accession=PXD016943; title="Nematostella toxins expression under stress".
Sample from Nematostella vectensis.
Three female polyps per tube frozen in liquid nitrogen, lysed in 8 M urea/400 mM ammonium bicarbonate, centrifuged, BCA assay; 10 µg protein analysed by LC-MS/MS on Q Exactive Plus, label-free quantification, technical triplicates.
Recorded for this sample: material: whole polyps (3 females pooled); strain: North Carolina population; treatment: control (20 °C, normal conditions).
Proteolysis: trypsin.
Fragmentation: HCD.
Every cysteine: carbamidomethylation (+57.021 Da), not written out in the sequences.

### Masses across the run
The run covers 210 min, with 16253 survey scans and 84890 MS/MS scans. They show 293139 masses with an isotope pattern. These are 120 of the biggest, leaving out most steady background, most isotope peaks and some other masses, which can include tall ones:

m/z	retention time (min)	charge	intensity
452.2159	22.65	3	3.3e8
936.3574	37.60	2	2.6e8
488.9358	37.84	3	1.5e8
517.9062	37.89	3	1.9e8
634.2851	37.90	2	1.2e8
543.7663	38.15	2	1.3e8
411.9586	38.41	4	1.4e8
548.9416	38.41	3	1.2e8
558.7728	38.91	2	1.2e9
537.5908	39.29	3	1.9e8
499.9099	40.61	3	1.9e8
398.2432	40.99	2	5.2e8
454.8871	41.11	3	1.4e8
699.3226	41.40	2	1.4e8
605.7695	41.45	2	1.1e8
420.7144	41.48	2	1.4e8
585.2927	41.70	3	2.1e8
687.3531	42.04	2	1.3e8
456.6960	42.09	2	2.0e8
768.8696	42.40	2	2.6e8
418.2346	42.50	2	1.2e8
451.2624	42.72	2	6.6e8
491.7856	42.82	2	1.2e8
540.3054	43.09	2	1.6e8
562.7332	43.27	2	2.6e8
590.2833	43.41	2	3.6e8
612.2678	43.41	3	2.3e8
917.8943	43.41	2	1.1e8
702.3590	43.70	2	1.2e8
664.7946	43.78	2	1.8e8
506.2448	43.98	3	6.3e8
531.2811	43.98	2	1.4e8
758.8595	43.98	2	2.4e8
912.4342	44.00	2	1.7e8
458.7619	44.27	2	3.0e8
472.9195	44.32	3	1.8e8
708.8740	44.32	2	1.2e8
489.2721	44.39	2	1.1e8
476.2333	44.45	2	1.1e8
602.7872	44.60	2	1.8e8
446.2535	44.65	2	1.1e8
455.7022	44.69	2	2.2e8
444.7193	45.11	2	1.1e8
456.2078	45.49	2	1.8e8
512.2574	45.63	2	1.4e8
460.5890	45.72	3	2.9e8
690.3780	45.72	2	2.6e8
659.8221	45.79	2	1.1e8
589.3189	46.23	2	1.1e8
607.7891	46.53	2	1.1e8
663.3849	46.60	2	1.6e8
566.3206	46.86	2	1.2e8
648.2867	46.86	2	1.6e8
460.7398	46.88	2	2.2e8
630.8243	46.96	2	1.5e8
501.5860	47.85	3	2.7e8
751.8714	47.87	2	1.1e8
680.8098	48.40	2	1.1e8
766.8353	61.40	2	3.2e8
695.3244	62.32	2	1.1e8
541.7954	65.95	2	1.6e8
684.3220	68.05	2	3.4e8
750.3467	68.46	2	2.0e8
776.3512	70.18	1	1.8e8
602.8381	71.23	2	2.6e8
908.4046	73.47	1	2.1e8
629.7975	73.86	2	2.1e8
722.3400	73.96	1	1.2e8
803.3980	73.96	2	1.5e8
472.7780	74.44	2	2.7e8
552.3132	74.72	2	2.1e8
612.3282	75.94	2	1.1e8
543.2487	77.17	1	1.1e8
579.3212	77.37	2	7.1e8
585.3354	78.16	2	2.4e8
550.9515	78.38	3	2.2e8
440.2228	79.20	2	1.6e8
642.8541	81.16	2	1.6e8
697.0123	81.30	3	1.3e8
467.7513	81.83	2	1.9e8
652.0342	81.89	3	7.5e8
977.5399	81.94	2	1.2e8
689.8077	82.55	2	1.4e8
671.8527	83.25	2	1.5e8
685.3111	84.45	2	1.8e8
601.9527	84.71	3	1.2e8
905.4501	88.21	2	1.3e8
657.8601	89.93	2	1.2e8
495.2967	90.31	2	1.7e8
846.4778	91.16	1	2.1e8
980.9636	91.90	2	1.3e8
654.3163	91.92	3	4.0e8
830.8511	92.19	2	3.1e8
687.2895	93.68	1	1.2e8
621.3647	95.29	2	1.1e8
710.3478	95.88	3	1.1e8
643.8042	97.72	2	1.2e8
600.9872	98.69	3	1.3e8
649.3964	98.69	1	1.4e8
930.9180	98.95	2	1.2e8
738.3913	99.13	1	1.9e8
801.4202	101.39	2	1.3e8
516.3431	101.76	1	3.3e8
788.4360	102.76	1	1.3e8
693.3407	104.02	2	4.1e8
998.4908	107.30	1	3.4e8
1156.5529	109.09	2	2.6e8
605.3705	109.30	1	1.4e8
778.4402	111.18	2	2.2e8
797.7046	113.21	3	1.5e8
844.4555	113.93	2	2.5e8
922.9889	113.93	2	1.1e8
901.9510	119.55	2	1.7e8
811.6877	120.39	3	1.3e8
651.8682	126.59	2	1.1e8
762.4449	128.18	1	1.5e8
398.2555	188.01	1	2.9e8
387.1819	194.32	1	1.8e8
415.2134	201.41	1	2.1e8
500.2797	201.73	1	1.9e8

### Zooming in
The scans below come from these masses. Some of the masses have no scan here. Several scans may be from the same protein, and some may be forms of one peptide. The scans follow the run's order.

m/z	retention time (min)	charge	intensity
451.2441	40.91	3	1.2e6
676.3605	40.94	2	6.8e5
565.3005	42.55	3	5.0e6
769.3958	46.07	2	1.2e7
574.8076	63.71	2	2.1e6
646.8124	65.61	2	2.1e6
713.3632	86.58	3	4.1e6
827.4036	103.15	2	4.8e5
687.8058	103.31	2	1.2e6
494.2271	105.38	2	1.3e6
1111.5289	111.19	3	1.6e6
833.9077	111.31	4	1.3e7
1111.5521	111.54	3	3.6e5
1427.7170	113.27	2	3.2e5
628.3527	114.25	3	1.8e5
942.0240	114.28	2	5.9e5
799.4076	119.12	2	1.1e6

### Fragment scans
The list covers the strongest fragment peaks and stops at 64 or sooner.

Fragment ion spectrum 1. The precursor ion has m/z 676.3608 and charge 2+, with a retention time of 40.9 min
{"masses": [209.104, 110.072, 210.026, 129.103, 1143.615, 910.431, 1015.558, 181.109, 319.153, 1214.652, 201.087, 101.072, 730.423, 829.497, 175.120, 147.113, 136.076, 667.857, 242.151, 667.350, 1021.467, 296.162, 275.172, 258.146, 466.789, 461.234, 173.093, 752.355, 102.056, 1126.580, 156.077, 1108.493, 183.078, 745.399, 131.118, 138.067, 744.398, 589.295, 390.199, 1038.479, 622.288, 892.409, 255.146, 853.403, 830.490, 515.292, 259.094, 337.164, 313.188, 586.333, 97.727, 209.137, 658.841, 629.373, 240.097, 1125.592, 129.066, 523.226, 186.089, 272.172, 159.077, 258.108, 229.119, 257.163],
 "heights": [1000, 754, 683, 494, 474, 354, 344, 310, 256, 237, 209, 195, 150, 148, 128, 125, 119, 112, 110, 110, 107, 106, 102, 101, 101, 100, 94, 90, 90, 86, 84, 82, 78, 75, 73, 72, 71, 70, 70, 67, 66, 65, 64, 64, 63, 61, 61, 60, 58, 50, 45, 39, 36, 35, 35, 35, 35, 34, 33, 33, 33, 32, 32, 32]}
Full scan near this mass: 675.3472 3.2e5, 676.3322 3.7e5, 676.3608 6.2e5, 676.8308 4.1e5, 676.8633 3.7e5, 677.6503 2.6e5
Annotated peaks:
101.072,immonium Q
102.056,immonium E
110.072,immonium H
129.066,AG internal
173.093,TA internal
175.120,y_1
181.109,a_2
186.089,QG internal
209.104,b_2
229.119,EV internal
242.151,AGI internal
257.163,y_2-NH3
319.153,b_3-H2O
337.164,b_3
523.226,b_5
589.295,b_12 2+
622.288,b_6
629.373,y_6
667.350,p-H2O 2+
667.857,p-H2O 2+ iso1
730.423,y_7
829.497,y_8
1015.558,y_10
1125.592,y_11-H2O
1126.580,y_11-NH3
1143.615,y_11
1214.652,y_12
Match: HAQGEVTAGINVR 99%
Protein: T-complex protein 1 subunit delta (NEMVEDRAFT_v1g176357, A7T288)

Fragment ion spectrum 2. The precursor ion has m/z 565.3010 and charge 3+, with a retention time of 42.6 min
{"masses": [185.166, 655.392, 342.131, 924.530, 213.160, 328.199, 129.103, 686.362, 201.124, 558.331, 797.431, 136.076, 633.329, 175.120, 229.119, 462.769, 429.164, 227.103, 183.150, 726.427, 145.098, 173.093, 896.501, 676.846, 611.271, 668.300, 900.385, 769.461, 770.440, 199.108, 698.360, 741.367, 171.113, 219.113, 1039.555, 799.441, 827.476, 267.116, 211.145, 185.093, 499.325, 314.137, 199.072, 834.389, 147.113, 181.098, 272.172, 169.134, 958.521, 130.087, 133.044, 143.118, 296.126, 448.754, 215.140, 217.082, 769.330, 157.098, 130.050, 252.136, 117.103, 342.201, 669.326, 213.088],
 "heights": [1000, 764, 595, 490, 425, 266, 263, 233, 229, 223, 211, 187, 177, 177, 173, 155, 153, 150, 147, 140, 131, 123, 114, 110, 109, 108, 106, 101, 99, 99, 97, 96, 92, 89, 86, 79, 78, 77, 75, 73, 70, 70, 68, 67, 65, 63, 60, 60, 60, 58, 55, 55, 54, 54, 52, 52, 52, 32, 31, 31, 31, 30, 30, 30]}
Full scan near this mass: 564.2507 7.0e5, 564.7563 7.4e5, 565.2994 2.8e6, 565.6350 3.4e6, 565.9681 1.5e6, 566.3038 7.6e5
Annotated peaks:
145.098,TA-CO internal
157.098,SP-CO internal
171.113,PT-CO internal
173.093,TA internal
175.120,y_1
181.098,PT-H2O internal
185.093,SP internal
185.166,a_2
199.072,ES-H2O internal
199.108,PT internal
201.124,VE-CO internal
213.088,DP internal
213.160,b_2
217.082,ES internal
227.103,PE internal
229.119,VE internal
296.126,ESP-H2O internal
314.137,ESP internal
328.199,y_6 2+
342.131,PED internal
342.201,b_3
429.164,SPED internal
462.769,y_9 2+
611.271,PEDPTA internal
633.329,y_12 2+
655.392,y_6
676.846,y_13 2+
726.427,y_7
741.367,y_14 2+
827.476,y_8
924.530,y_9
1039.555,y_10
Match: LVESPEDPTAPPSAKR 99%
Protein: Glucosamine-6-phosphate isomerase (NEMVEDRAFT_v1g180131, A7RND1)

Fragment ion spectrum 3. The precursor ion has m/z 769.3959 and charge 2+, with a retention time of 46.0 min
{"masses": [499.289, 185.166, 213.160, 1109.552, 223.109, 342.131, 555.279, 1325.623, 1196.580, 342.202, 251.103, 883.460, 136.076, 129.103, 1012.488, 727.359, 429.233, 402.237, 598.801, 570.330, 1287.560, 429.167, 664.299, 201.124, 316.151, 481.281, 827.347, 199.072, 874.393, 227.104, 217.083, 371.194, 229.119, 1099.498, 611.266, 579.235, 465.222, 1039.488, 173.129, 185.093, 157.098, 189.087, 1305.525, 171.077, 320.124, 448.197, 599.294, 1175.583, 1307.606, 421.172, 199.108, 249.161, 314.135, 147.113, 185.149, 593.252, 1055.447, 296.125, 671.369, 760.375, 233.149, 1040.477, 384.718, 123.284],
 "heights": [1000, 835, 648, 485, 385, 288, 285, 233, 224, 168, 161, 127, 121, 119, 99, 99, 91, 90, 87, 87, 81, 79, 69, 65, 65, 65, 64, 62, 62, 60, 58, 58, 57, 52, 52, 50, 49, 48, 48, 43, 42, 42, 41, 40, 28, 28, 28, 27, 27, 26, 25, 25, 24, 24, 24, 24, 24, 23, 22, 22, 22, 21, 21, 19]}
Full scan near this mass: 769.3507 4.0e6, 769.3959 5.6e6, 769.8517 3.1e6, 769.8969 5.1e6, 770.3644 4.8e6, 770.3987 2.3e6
Relative to scan 2, this peptide measures about 156.10 Da lighter. The peaks in common include scan 2's b_2 and b_3. Shifted by that mass, divided by the ion's charge: that scan's y_6 to 499.289 (y_5 here), y_7 to 570.330 (y_6 here), y_8 to 671.369 (y_7 here), y_9 2+ to 384.718 (y_8 2+ here), y_10 to 883.460 (y_9 here).
Annotated peaks:
129.103,y_1-H2O
147.113,y_1
157.098,SP-CO internal
185.093,SP internal
185.166,a_2
189.087,ES-CO internal
199.072,ES-H2O internal
199.108,PT internal
201.124,y_2-NH3
213.160,b_2
217.083,ES internal
227.104,PE internal
229.119,VE internal
296.125,ESP-H2O internal
314.135,ESP internal
316.151,VES internal
342.131,PED internal
342.202,b_3
384.718,y_8 2+
402.237,y_4
429.233,b_4
481.281,y_5-H2O
499.289,y_5
555.279,y_11 2+
570.330,y_6
598.801,y_12 2+
611.266,PEDPTA internal
671.369,y_7
760.375,p-H2O 2+
883.460,y_9
1012.488,y_10
1039.488,b_10
1109.552,y_11
1196.580,y_12
1307.606,y_13-H2O
1325.623,y_13
Match: LVESPEDPTAPPSAK 99%
Protein: Glucosamine-6-phosphate isomerase (NEMVEDRAFT_v1g180131, A7RND1)

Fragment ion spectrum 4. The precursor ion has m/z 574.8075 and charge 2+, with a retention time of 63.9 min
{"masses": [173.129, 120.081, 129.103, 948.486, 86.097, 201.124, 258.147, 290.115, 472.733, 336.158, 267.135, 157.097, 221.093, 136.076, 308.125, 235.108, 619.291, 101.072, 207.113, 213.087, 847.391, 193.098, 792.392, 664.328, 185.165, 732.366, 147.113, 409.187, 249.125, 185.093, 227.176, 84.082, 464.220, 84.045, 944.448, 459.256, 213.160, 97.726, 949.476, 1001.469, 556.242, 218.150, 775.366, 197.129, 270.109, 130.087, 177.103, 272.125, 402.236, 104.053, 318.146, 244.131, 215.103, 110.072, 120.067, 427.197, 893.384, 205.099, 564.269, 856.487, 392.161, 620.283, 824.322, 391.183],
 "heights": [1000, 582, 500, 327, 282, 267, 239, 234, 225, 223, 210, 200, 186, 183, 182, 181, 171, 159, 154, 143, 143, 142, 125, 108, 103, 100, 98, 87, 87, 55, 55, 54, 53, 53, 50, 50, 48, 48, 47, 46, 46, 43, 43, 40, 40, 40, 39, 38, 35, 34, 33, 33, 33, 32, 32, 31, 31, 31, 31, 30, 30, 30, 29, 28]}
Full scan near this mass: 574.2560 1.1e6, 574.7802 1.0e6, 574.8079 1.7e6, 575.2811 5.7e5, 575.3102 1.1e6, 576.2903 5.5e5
Annotated peaks:
84.045,immonium Q-NH3
84.082,immonium K-NH3
101.072,immonium Q
104.053,immonium M
129.103,y_1-H2O
130.087,y_1-NH3
147.113,y_1
173.129,a_2
201.124,b_2
218.150,y_2
258.147,b_3
464.220,y_4
664.328,y_6
775.366,y_7-NH3
792.392,y_7
948.486,y_9
Match: TVGVQTVMDAK 99%
Protein: Glucosamine-6-phosphate isomerase (NEMVEDRAFT_v1g180131, A7RND1)

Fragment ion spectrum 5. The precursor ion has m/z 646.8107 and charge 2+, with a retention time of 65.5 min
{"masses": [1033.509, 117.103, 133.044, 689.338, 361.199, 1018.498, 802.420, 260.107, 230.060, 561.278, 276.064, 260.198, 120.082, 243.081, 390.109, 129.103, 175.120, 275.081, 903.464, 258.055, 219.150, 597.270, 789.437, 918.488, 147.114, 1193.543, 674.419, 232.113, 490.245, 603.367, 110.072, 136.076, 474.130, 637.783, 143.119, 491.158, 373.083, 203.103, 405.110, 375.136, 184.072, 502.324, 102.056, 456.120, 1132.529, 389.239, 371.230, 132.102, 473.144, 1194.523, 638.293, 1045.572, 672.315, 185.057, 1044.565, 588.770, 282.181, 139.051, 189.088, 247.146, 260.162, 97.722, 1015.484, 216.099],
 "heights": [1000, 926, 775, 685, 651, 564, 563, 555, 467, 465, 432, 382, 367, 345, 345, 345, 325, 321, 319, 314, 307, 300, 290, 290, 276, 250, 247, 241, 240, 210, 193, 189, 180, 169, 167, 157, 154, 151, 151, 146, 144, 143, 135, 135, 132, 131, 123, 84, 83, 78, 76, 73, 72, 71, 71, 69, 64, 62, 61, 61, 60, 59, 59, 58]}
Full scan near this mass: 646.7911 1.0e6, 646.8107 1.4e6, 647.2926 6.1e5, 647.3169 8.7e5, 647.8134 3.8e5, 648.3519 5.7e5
Annotated peaks:
102.056,immonium E
129.103,y_1-H2O
133.044,immonium C(cam)
147.114,y_1
232.113,a_2
260.107,b_2
260.198,y_2
371.230,y_3-H2O
375.136,b_3
389.239,y_3
405.110,CDE internal
502.324,y_4
597.270,y_10 2+
603.367,y_5
638.293,p-NH3 2+
674.419,y_6
789.437,y_7
918.488,y_8
1015.484,y_9-H2O
1033.509,y_9
1193.543,y_10
Match: VCDEDATLELK 99%
Protein: Glucosamine-6-phosphate isomerase (NEMVEDRAFT_v1g180131, A7RND1)

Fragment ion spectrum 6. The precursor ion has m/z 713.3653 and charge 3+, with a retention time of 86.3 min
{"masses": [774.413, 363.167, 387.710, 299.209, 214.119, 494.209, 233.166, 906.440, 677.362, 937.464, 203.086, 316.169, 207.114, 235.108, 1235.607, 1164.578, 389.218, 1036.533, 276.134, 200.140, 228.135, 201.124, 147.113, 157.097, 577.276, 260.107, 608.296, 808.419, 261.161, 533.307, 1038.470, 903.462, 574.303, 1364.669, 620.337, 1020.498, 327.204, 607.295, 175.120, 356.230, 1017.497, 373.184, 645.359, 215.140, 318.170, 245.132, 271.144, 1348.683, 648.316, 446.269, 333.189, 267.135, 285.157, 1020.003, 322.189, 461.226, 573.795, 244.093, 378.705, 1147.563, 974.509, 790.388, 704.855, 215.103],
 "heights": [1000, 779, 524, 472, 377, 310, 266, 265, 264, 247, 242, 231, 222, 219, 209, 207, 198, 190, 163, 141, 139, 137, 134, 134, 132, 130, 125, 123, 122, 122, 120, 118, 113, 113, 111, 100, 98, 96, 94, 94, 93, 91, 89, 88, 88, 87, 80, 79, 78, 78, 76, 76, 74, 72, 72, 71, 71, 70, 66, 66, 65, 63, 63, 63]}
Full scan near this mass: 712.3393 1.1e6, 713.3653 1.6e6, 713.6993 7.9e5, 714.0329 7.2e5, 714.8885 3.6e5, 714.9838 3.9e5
Annotated peaks:
157.097,b_2
175.120,y_1
214.119,b_3
228.135,GGI internal
285.157,GGIG internal
299.209,a_4
322.189,HIA internal
327.204,b_4
333.189,y_3
378.705,y_8-H2O 2+
387.710,y_8 2+
446.269,y_4
533.307,y_5
620.337,y_6
677.362,y_7
774.413,y_8
790.388,b_9
903.462,b_10
906.440,y_18 2+
974.509,b_11
1017.497,y_10
1020.003,y_21 2+
1020.498,y_21 2+ iso1
1164.578,y_11
1235.607,b_13
1348.683,y_13
1364.669,b_14
Match: VGGIGPDGHIAFNEPGSSLASR 99%
Protein: Glucosamine-6-phosphate isomerase (NEMVEDRAFT_v1g180131, A7RND1)

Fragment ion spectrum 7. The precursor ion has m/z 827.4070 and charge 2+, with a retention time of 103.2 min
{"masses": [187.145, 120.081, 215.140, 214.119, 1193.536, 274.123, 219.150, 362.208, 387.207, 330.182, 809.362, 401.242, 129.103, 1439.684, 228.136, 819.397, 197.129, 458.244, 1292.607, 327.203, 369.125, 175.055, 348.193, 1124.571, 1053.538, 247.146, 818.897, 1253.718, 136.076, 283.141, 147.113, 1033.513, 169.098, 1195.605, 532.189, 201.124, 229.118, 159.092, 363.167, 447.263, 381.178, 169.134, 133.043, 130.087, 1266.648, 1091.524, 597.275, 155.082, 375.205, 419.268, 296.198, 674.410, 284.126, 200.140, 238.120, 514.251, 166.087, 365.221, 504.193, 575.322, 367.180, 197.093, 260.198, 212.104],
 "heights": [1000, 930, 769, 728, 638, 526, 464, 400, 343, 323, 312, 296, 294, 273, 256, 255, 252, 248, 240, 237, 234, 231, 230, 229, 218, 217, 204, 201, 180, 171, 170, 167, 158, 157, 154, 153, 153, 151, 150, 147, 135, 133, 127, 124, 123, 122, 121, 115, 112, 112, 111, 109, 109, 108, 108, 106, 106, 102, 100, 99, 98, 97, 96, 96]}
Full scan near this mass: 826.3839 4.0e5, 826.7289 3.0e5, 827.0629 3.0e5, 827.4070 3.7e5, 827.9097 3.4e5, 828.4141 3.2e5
Compared with scan 5, the neutral mass is about 361.19 Da heavier. Shared peaks include scan 5's y_1, y_2, y_6, y_9, y_10 and y_10 2+.
Annotated peaks:
120.081,immonium F
129.103,y_1-H2O
130.087,y_1-NH3
133.043,immonium C(cam)
147.113,y_1
187.145,a_2
197.129,b_2-H2O
215.140,b_2
260.198,y_2
362.208,b_3
597.275,y_10 2+
674.410,y_6
818.897,p-NH3 2+
819.397,p-NH3 2+ iso1
1033.513,y_9
1193.536,y_10
1292.607,y_11
1439.684,y_12
Match: TIFVCDEDATLELK 99%
Protein: Glucosamine-6-phosphate isomerase (NEMVEDRAFT_v1g180131, A7RND1)

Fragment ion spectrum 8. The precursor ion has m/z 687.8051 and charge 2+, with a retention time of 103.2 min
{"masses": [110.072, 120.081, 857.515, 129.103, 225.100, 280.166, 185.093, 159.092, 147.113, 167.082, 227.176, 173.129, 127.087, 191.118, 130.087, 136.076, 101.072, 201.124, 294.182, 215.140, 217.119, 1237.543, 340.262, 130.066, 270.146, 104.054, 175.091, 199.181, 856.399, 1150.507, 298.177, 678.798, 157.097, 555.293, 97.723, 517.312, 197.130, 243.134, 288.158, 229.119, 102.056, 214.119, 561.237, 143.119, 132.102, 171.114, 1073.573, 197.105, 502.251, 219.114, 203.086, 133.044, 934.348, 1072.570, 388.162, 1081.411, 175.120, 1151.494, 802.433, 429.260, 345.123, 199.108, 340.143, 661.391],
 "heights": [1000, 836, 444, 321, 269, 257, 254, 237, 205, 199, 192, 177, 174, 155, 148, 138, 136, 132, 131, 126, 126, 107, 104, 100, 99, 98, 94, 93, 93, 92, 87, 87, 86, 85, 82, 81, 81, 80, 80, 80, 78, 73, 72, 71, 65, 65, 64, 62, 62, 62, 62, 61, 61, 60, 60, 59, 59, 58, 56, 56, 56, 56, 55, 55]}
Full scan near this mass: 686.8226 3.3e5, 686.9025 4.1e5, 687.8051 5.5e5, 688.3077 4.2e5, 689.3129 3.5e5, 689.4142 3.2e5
Annotated peaks:
104.054,immonium M
110.072,immonium H
120.081,immonium F
129.103,y_1-H2O
130.087,y_1-NH3
136.076,immonium Y
147.113,y_1
159.092,immonium W
197.105,a_2
225.100,b_2
294.182,y_2
388.162,b_3
555.293,y_4
678.798,p-H2O 2+
856.399,y_6
934.348,b_7
1081.411,b_8
1150.507,y_8
1237.543,y_9
Match: HSYMWDNFFK 99%
Protein: Glucosamine-6-phosphate isomerase (NEMVEDRAFT_v1g180131, A7RND1)

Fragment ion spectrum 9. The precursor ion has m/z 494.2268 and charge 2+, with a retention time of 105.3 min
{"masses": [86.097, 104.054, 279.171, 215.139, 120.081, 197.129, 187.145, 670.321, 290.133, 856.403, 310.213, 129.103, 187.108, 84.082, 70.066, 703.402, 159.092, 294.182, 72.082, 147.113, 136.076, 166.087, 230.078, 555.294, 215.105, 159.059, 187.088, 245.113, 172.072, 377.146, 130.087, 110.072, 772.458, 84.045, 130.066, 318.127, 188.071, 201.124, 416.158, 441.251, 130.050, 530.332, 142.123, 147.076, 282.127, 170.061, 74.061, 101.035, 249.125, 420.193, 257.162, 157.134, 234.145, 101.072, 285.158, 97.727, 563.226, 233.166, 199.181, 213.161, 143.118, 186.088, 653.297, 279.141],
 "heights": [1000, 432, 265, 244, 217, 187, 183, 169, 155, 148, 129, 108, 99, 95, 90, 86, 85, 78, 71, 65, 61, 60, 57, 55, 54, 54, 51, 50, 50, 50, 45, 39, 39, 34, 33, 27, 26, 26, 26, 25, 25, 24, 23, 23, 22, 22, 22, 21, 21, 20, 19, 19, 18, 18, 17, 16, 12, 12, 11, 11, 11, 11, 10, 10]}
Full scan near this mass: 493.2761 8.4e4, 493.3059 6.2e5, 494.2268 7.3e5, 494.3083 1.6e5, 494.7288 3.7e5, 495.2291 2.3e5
Against scan 8, this peptide measures about 387.16 Da lighter. Shared peaks include scan 8's y_1, y_2, y_4 and y_6.
Annotated peaks:
84.082,immonium K-NH3
104.054,immonium M
120.081,immonium F
129.103,y_1-H2O
130.087,y_1-NH3
147.113,y_1
159.092,immonium W
290.133,a_2
294.182,y_2
318.127,b_2
377.146,DNF internal
416.158,WDN internal
420.193,y_6-NH3 2+
441.251,y_3
555.294,y_4
563.226,WDNF internal
653.297,y_5-NH3
670.321,y_5
856.403,y_6
Match: MWDNFFK 99%
Protein: Glucosamine-6-phosphate isomerase (NEMVEDRAFT_v1g180131, A7RND1)

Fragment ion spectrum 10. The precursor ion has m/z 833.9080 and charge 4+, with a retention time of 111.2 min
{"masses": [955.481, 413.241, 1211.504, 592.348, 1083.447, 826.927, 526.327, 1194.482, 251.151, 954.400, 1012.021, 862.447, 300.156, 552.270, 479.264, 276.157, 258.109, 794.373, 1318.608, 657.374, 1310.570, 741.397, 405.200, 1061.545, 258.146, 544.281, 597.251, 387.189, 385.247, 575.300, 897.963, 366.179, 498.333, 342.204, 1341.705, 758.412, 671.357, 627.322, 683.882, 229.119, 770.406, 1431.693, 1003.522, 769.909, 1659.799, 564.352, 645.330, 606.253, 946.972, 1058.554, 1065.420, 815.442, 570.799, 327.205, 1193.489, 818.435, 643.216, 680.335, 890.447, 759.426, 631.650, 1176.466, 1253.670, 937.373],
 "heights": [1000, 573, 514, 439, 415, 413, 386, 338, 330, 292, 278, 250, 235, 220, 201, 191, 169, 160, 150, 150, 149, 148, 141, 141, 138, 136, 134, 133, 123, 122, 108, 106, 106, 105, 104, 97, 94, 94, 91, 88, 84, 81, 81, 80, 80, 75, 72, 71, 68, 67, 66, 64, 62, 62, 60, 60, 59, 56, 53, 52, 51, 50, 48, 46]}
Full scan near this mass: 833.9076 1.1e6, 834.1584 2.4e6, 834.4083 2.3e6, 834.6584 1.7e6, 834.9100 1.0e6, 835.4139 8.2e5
Annotated peaks:
229.119,ID internal
251.151,b_2
258.109,QE internal
258.146,y_2-H2O
276.157,y_2
300.156,ADL internal
342.204,IDI internal
366.179,b_3
387.189,y_3-H2O
405.200,y_3
479.264,b_4
552.270,y_4
564.352,a_5
570.799,b_10 2+
575.300,b_16 3+
592.348,b_5
597.251,y_9-H2O 2+
606.253,y_9 2+
680.335,y_5
683.882,b_12 2+
741.397,b_13 2+
769.909,b_14 2+
770.406,b_14 2+ iso1
794.373,y_6
826.927,b_15 2+
862.447,b_16 2+
897.963,b_17 2+
937.373,y_7-NH3
946.972,b_18-NH3 2+
954.400,y_7
955.481,b_18 2+
1003.522,b_9
1012.021,b_19 2+
1083.447,y_8
1193.489,y_9-H2O
1194.482,y_9-NH3
1211.504,y_9
1253.670,b_11
1310.570,y_10
Match: HIDILPENAHILDGNAADLVQECNQFEEK 99%
Protein: Glucosamine-6-phosphate isomerase (NEMVEDRAFT_v1g180131, A7RND1)

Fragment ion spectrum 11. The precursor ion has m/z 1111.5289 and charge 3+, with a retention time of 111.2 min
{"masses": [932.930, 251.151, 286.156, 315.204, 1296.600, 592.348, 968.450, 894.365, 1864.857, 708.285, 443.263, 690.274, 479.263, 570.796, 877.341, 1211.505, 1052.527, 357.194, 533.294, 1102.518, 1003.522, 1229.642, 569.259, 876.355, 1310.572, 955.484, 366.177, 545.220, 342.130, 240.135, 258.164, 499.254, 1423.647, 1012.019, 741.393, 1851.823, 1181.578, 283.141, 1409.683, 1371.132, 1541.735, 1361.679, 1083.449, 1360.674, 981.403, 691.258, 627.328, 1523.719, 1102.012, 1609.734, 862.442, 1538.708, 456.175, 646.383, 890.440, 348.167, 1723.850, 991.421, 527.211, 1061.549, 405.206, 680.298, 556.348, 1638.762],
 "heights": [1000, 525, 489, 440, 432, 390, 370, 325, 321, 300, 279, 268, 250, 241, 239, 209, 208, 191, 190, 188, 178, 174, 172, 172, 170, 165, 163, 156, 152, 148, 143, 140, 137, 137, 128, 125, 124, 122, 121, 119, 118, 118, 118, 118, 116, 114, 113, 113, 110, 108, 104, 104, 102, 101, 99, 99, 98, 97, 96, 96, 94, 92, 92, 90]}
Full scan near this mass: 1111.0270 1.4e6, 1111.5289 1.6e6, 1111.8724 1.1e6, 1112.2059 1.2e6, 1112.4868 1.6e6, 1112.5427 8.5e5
The same neutral mass as scan 10, in a different charge state and at about the same time. The peaks in common include scan 10's b_10 2+, b_13 2+, b_16 2+, b_18 2+, b_19 2+, y_8, y_9 and y_10.
Annotated peaks:
240.135,b_4 2+
251.151,b_2
348.167,b_3-H2O
366.177,b_3
479.263,b_4
570.796,b_10 2+
592.348,b_5
741.393,b_13 2+
862.442,b_16 2+
955.484,b_18 2+
1003.522,b_9
1012.019,b_19 2+
1061.549,b_20 2+
1083.449,y_8
1181.578,b_22-NH3 2+
1211.505,y_9
1310.572,y_10
1371.132,y_24 2+
1423.647,y_11
1541.735,y_27 2+
1609.734,y_13
1851.823,y_16
Match: HIDILPENAHILDGNAADLVQECNQFEEK 90%
Protein: Glucosamine-6-phosphate isomerase (NEMVEDRAFT_v1g180131, A7RND1)

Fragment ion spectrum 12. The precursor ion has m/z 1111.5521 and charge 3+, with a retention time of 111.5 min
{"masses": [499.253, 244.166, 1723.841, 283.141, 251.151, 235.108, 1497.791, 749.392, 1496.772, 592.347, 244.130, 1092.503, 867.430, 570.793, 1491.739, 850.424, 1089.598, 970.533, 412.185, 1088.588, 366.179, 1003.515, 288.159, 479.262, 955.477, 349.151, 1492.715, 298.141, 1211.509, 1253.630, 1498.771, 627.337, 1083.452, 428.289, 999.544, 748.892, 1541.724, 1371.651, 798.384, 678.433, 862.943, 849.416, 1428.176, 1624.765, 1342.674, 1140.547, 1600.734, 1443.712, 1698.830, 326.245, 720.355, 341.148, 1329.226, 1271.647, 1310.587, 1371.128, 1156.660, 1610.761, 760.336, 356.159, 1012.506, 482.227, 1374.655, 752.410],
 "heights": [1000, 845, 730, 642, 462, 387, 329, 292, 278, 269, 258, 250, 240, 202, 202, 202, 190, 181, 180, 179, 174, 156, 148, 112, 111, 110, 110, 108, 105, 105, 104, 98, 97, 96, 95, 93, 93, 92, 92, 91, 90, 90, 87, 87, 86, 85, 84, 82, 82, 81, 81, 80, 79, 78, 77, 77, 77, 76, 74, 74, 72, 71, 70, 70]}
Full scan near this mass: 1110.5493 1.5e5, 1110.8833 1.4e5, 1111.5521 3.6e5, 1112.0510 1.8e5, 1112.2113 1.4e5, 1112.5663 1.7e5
The same neutral mass as scan 10, at another charge and at about the same time. Shared peaks include scan 10's b_4, b_5, b_9, b_10 2+, b_18 2+, y_8, y_9 and y_10.
Annotated peaks:
251.151,b_2
366.179,b_3
479.262,b_4
570.793,b_10 2+
592.347,b_5
627.337,b_11 2+
955.477,b_18 2+
1003.515,b_9
1083.452,y_8
1211.509,y_9
1310.587,y_10
1371.128,y_24 2+
1541.724,y_27 2+
Match: HIDILPENAHILDGNAADLVQECNQFEEK 90%
Protein: Glucosamine-6-phosphate isomerase (NEMVEDRAFT_v1g180131, A7RND1)

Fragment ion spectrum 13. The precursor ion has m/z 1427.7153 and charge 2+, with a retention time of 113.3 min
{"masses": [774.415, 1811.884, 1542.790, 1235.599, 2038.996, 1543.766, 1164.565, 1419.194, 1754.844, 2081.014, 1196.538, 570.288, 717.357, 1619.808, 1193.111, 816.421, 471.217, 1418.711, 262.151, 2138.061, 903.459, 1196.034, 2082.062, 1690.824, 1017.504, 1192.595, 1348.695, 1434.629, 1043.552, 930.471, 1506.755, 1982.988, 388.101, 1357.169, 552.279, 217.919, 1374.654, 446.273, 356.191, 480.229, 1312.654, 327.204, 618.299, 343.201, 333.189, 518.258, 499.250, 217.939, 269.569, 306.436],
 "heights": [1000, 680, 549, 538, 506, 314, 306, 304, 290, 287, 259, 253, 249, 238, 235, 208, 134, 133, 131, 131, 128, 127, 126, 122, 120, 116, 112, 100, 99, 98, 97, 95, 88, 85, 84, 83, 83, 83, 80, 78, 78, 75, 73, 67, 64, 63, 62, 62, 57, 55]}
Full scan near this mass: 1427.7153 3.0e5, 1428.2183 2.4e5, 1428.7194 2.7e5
Compared with scan 6, this peptide measures about 716.34 Da heavier. Shared peaks include that scan's y_3, y_4, y_8, y_10, y_11 and y_13. Shifted by that mass: that scan's b_3 to 930.471 (b_11 here), b_4 to 1043.552 (b_12 here), b_9 to 1506.755 (b_17 here), b_10 to 1619.808 (b_18 here), b_11 to 1690.824 (b_19 here).
Annotated peaks:
262.151,y_2
327.204,VGGI internal
333.189,y_3
356.191,b_5
446.273,y_4
471.217,b_6
552.279,b_7-H2O
570.288,b_7
717.357,b_8
774.415,y_8
816.421,b_9
903.459,y_9
930.471,b_11
1017.504,y_10
1043.552,b_12
1164.565,y_11
1192.595,y_24 2+
1235.599,y_12
1312.654,b_15
1348.695,y_13
1418.711,p-H2O 2+
1419.194,p-NH3 2+
1506.755,b_17
1542.790,y_15
1619.808,b_18
1690.824,b_19
1754.844,y_17
1811.884,y_18
2038.996,y_21
2081.014,b_22
2138.061,y_22
Match: AAGGVDVFVGGIGPDGHIAFNEPGSSLASR 99%
Protein: Glucosamine-6-phosphate isomerase (NEMVEDRAFT_v1g180131, A7RND1)

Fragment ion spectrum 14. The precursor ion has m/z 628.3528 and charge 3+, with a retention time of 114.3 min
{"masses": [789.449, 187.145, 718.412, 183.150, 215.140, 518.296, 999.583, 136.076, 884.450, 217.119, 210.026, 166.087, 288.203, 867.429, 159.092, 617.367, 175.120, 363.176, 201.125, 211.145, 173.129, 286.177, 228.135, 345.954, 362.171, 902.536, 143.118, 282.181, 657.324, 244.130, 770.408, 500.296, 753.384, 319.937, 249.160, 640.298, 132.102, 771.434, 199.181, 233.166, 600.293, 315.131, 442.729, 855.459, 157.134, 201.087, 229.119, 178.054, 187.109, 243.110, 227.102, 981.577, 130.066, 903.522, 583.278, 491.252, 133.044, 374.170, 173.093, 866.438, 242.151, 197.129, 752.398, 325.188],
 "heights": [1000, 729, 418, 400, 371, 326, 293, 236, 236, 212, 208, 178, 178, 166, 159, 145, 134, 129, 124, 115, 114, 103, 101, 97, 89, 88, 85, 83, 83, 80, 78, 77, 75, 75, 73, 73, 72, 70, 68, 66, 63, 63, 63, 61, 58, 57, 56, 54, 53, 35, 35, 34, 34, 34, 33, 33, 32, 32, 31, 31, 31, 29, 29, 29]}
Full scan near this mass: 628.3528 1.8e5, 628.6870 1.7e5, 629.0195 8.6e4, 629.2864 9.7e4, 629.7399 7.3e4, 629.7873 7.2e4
Annotated peaks:
173.093,AT internal
173.129,TV-CO internal
175.120,y_1
183.150,PI-CO internal
187.145,a_2
197.129,b_2-H2O
201.087,AE internal
201.125,TV internal
211.145,PI internal
215.140,b_2
228.135,LN internal
242.151,AGL internal
243.110,NAG internal
282.181,PIA internal
286.177,b_3
288.203,y_2
315.131,AEN internal
325.188,LNP internal
500.296,y_9 2+
518.296,y_4
583.278,b_6-NH3
600.293,b_6
617.367,y_5
640.298,b_7-NH3
657.324,b_7
718.412,y_6
752.398,b_8-H2O
753.384,b_8-NH3
770.408,b_8
771.434,y_7-H2O
789.449,y_7
866.438,b_9-H2O
867.429,b_9-NH3
884.450,b_9
902.536,y_8
981.577,y_9-H2O
999.583,y_9
Match: TLAENAGLNPIATVTELR 99%
Protein: T-complex protein 1 subunit delta (NEMVEDRAFT_v1g176357, A7T288)

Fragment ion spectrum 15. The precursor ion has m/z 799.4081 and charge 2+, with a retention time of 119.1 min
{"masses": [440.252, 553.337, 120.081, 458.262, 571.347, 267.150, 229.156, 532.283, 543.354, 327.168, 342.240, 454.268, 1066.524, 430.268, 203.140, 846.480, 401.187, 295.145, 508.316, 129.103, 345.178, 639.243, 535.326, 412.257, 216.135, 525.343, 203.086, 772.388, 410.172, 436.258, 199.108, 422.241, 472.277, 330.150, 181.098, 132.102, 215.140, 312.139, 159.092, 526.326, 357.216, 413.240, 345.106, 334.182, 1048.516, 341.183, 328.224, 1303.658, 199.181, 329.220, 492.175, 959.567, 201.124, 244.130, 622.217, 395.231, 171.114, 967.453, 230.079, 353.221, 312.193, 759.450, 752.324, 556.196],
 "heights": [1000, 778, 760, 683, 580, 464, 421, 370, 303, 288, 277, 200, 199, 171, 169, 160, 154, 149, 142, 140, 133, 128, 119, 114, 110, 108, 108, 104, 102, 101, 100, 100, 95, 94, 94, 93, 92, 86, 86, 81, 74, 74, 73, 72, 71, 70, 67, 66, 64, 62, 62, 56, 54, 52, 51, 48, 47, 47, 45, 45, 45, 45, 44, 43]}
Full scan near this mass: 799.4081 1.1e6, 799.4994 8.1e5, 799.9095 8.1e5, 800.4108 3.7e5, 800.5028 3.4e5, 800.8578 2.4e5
Annotated peaks:
120.081,immonium F
132.102,y_1
203.140,y_2
267.150,a_2
295.145,b_2
312.139,PTM-H2O internal
329.220,ISK internal
330.150,PTM internal
334.182,y_3
345.106,DND internal
401.187,PTMA internal
410.172,b_3
412.257,SKVP internal
492.175,FDND internal
532.283,y_5
622.217,b_5-NH3
639.243,b_5
752.324,b_6
759.450,y_7
846.480,y_8
959.567,y_9
967.453,b_8
1048.516,b_9-H2O
1066.524,b_9
1303.658,y_12
Match: FFDNDISKVPTMAL 99%
Protein: Glucosamine-6-phosphate isomerase (NEMVEDRAFT_v1g180131, A7RND1)

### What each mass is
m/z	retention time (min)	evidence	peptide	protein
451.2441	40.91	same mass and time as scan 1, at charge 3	HAQGEVTAGINVR	T-complex protein 1 subunit delta (A7T288)
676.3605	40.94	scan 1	HAQGEVTAGINVR	T-complex protein 1 subunit delta (A7T288)
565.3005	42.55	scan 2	LVESPEDPTAPPSAKR	Glucosamine-6-phosphate isomerase (A7RND1)
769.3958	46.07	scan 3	LVESPEDPTAPPSAK	Glucosamine-6-phosphate isomerase (A7RND1)
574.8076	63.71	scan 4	TVGVQTVMDAK	Glucosamine-6-phosphate isomerase (A7RND1)
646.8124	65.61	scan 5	VCDEDATLELK	Glucosamine-6-phosphate isomerase (A7RND1)
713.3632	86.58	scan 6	VGGIGPDGHIAFNEPGSSLASR	Glucosamine-6-phosphate isomerase (A7RND1)
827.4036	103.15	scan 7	TIFVCDEDATLELK	Glucosamine-6-phosphate isomerase (A7RND1)
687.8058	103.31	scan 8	HSYMWDNFFK	Glucosamine-6-phosphate isomerase (A7RND1)
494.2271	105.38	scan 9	MWDNFFK	Glucosamine-6-phosphate isomerase (A7RND1)
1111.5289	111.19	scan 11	HIDILPENAHILDGNAADLVQECNQFEEK	Glucosamine-6-phosphate isomerase (A7RND1)
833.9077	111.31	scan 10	HIDILPENAHILDGNAADLVQECNQFEEK	Glucosamine-6-phosphate isomerase (A7RND1)
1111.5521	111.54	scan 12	HIDILPENAHILDGNAADLVQECNQFEEK	Glucosamine-6-phosphate isomerase (A7RND1)
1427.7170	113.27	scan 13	AAGGVDVFVGGIGPDGHIAFNEPGSSLASR	Glucosamine-6-phosphate isomerase (A7RND1)
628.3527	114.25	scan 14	TLAENAGLNPIATVTELR	T-complex protein 1 subunit delta (A7T288)
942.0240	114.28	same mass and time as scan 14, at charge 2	TLAENAGLNPIATVTELR	T-complex protein 1 subunit delta (A7T288)
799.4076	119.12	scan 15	FFDNDISKVPTMAL	Glucosamine-6-phosphate isomerase (A7RND1)

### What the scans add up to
- Scans 1 and 14: 2 peptides of T-complex protein 1 subunit delta (NEMVEDRAFT_v1g176357, A7T288). These scans cover residues 411-428 and 431-443 of its 486 residues.
- Scans 2, 3, 4, 5, 6, 7, 8, 9, 10, 11, 12, 13 and 15: 11 peptides of Glucosamine-6-phosphate isomerase (NEMVEDRAFT_v1g180131, A7RND1). These scans cover residues 86-124, 127-156, 173-197, 235-248 and 265-280 of its 290 residues.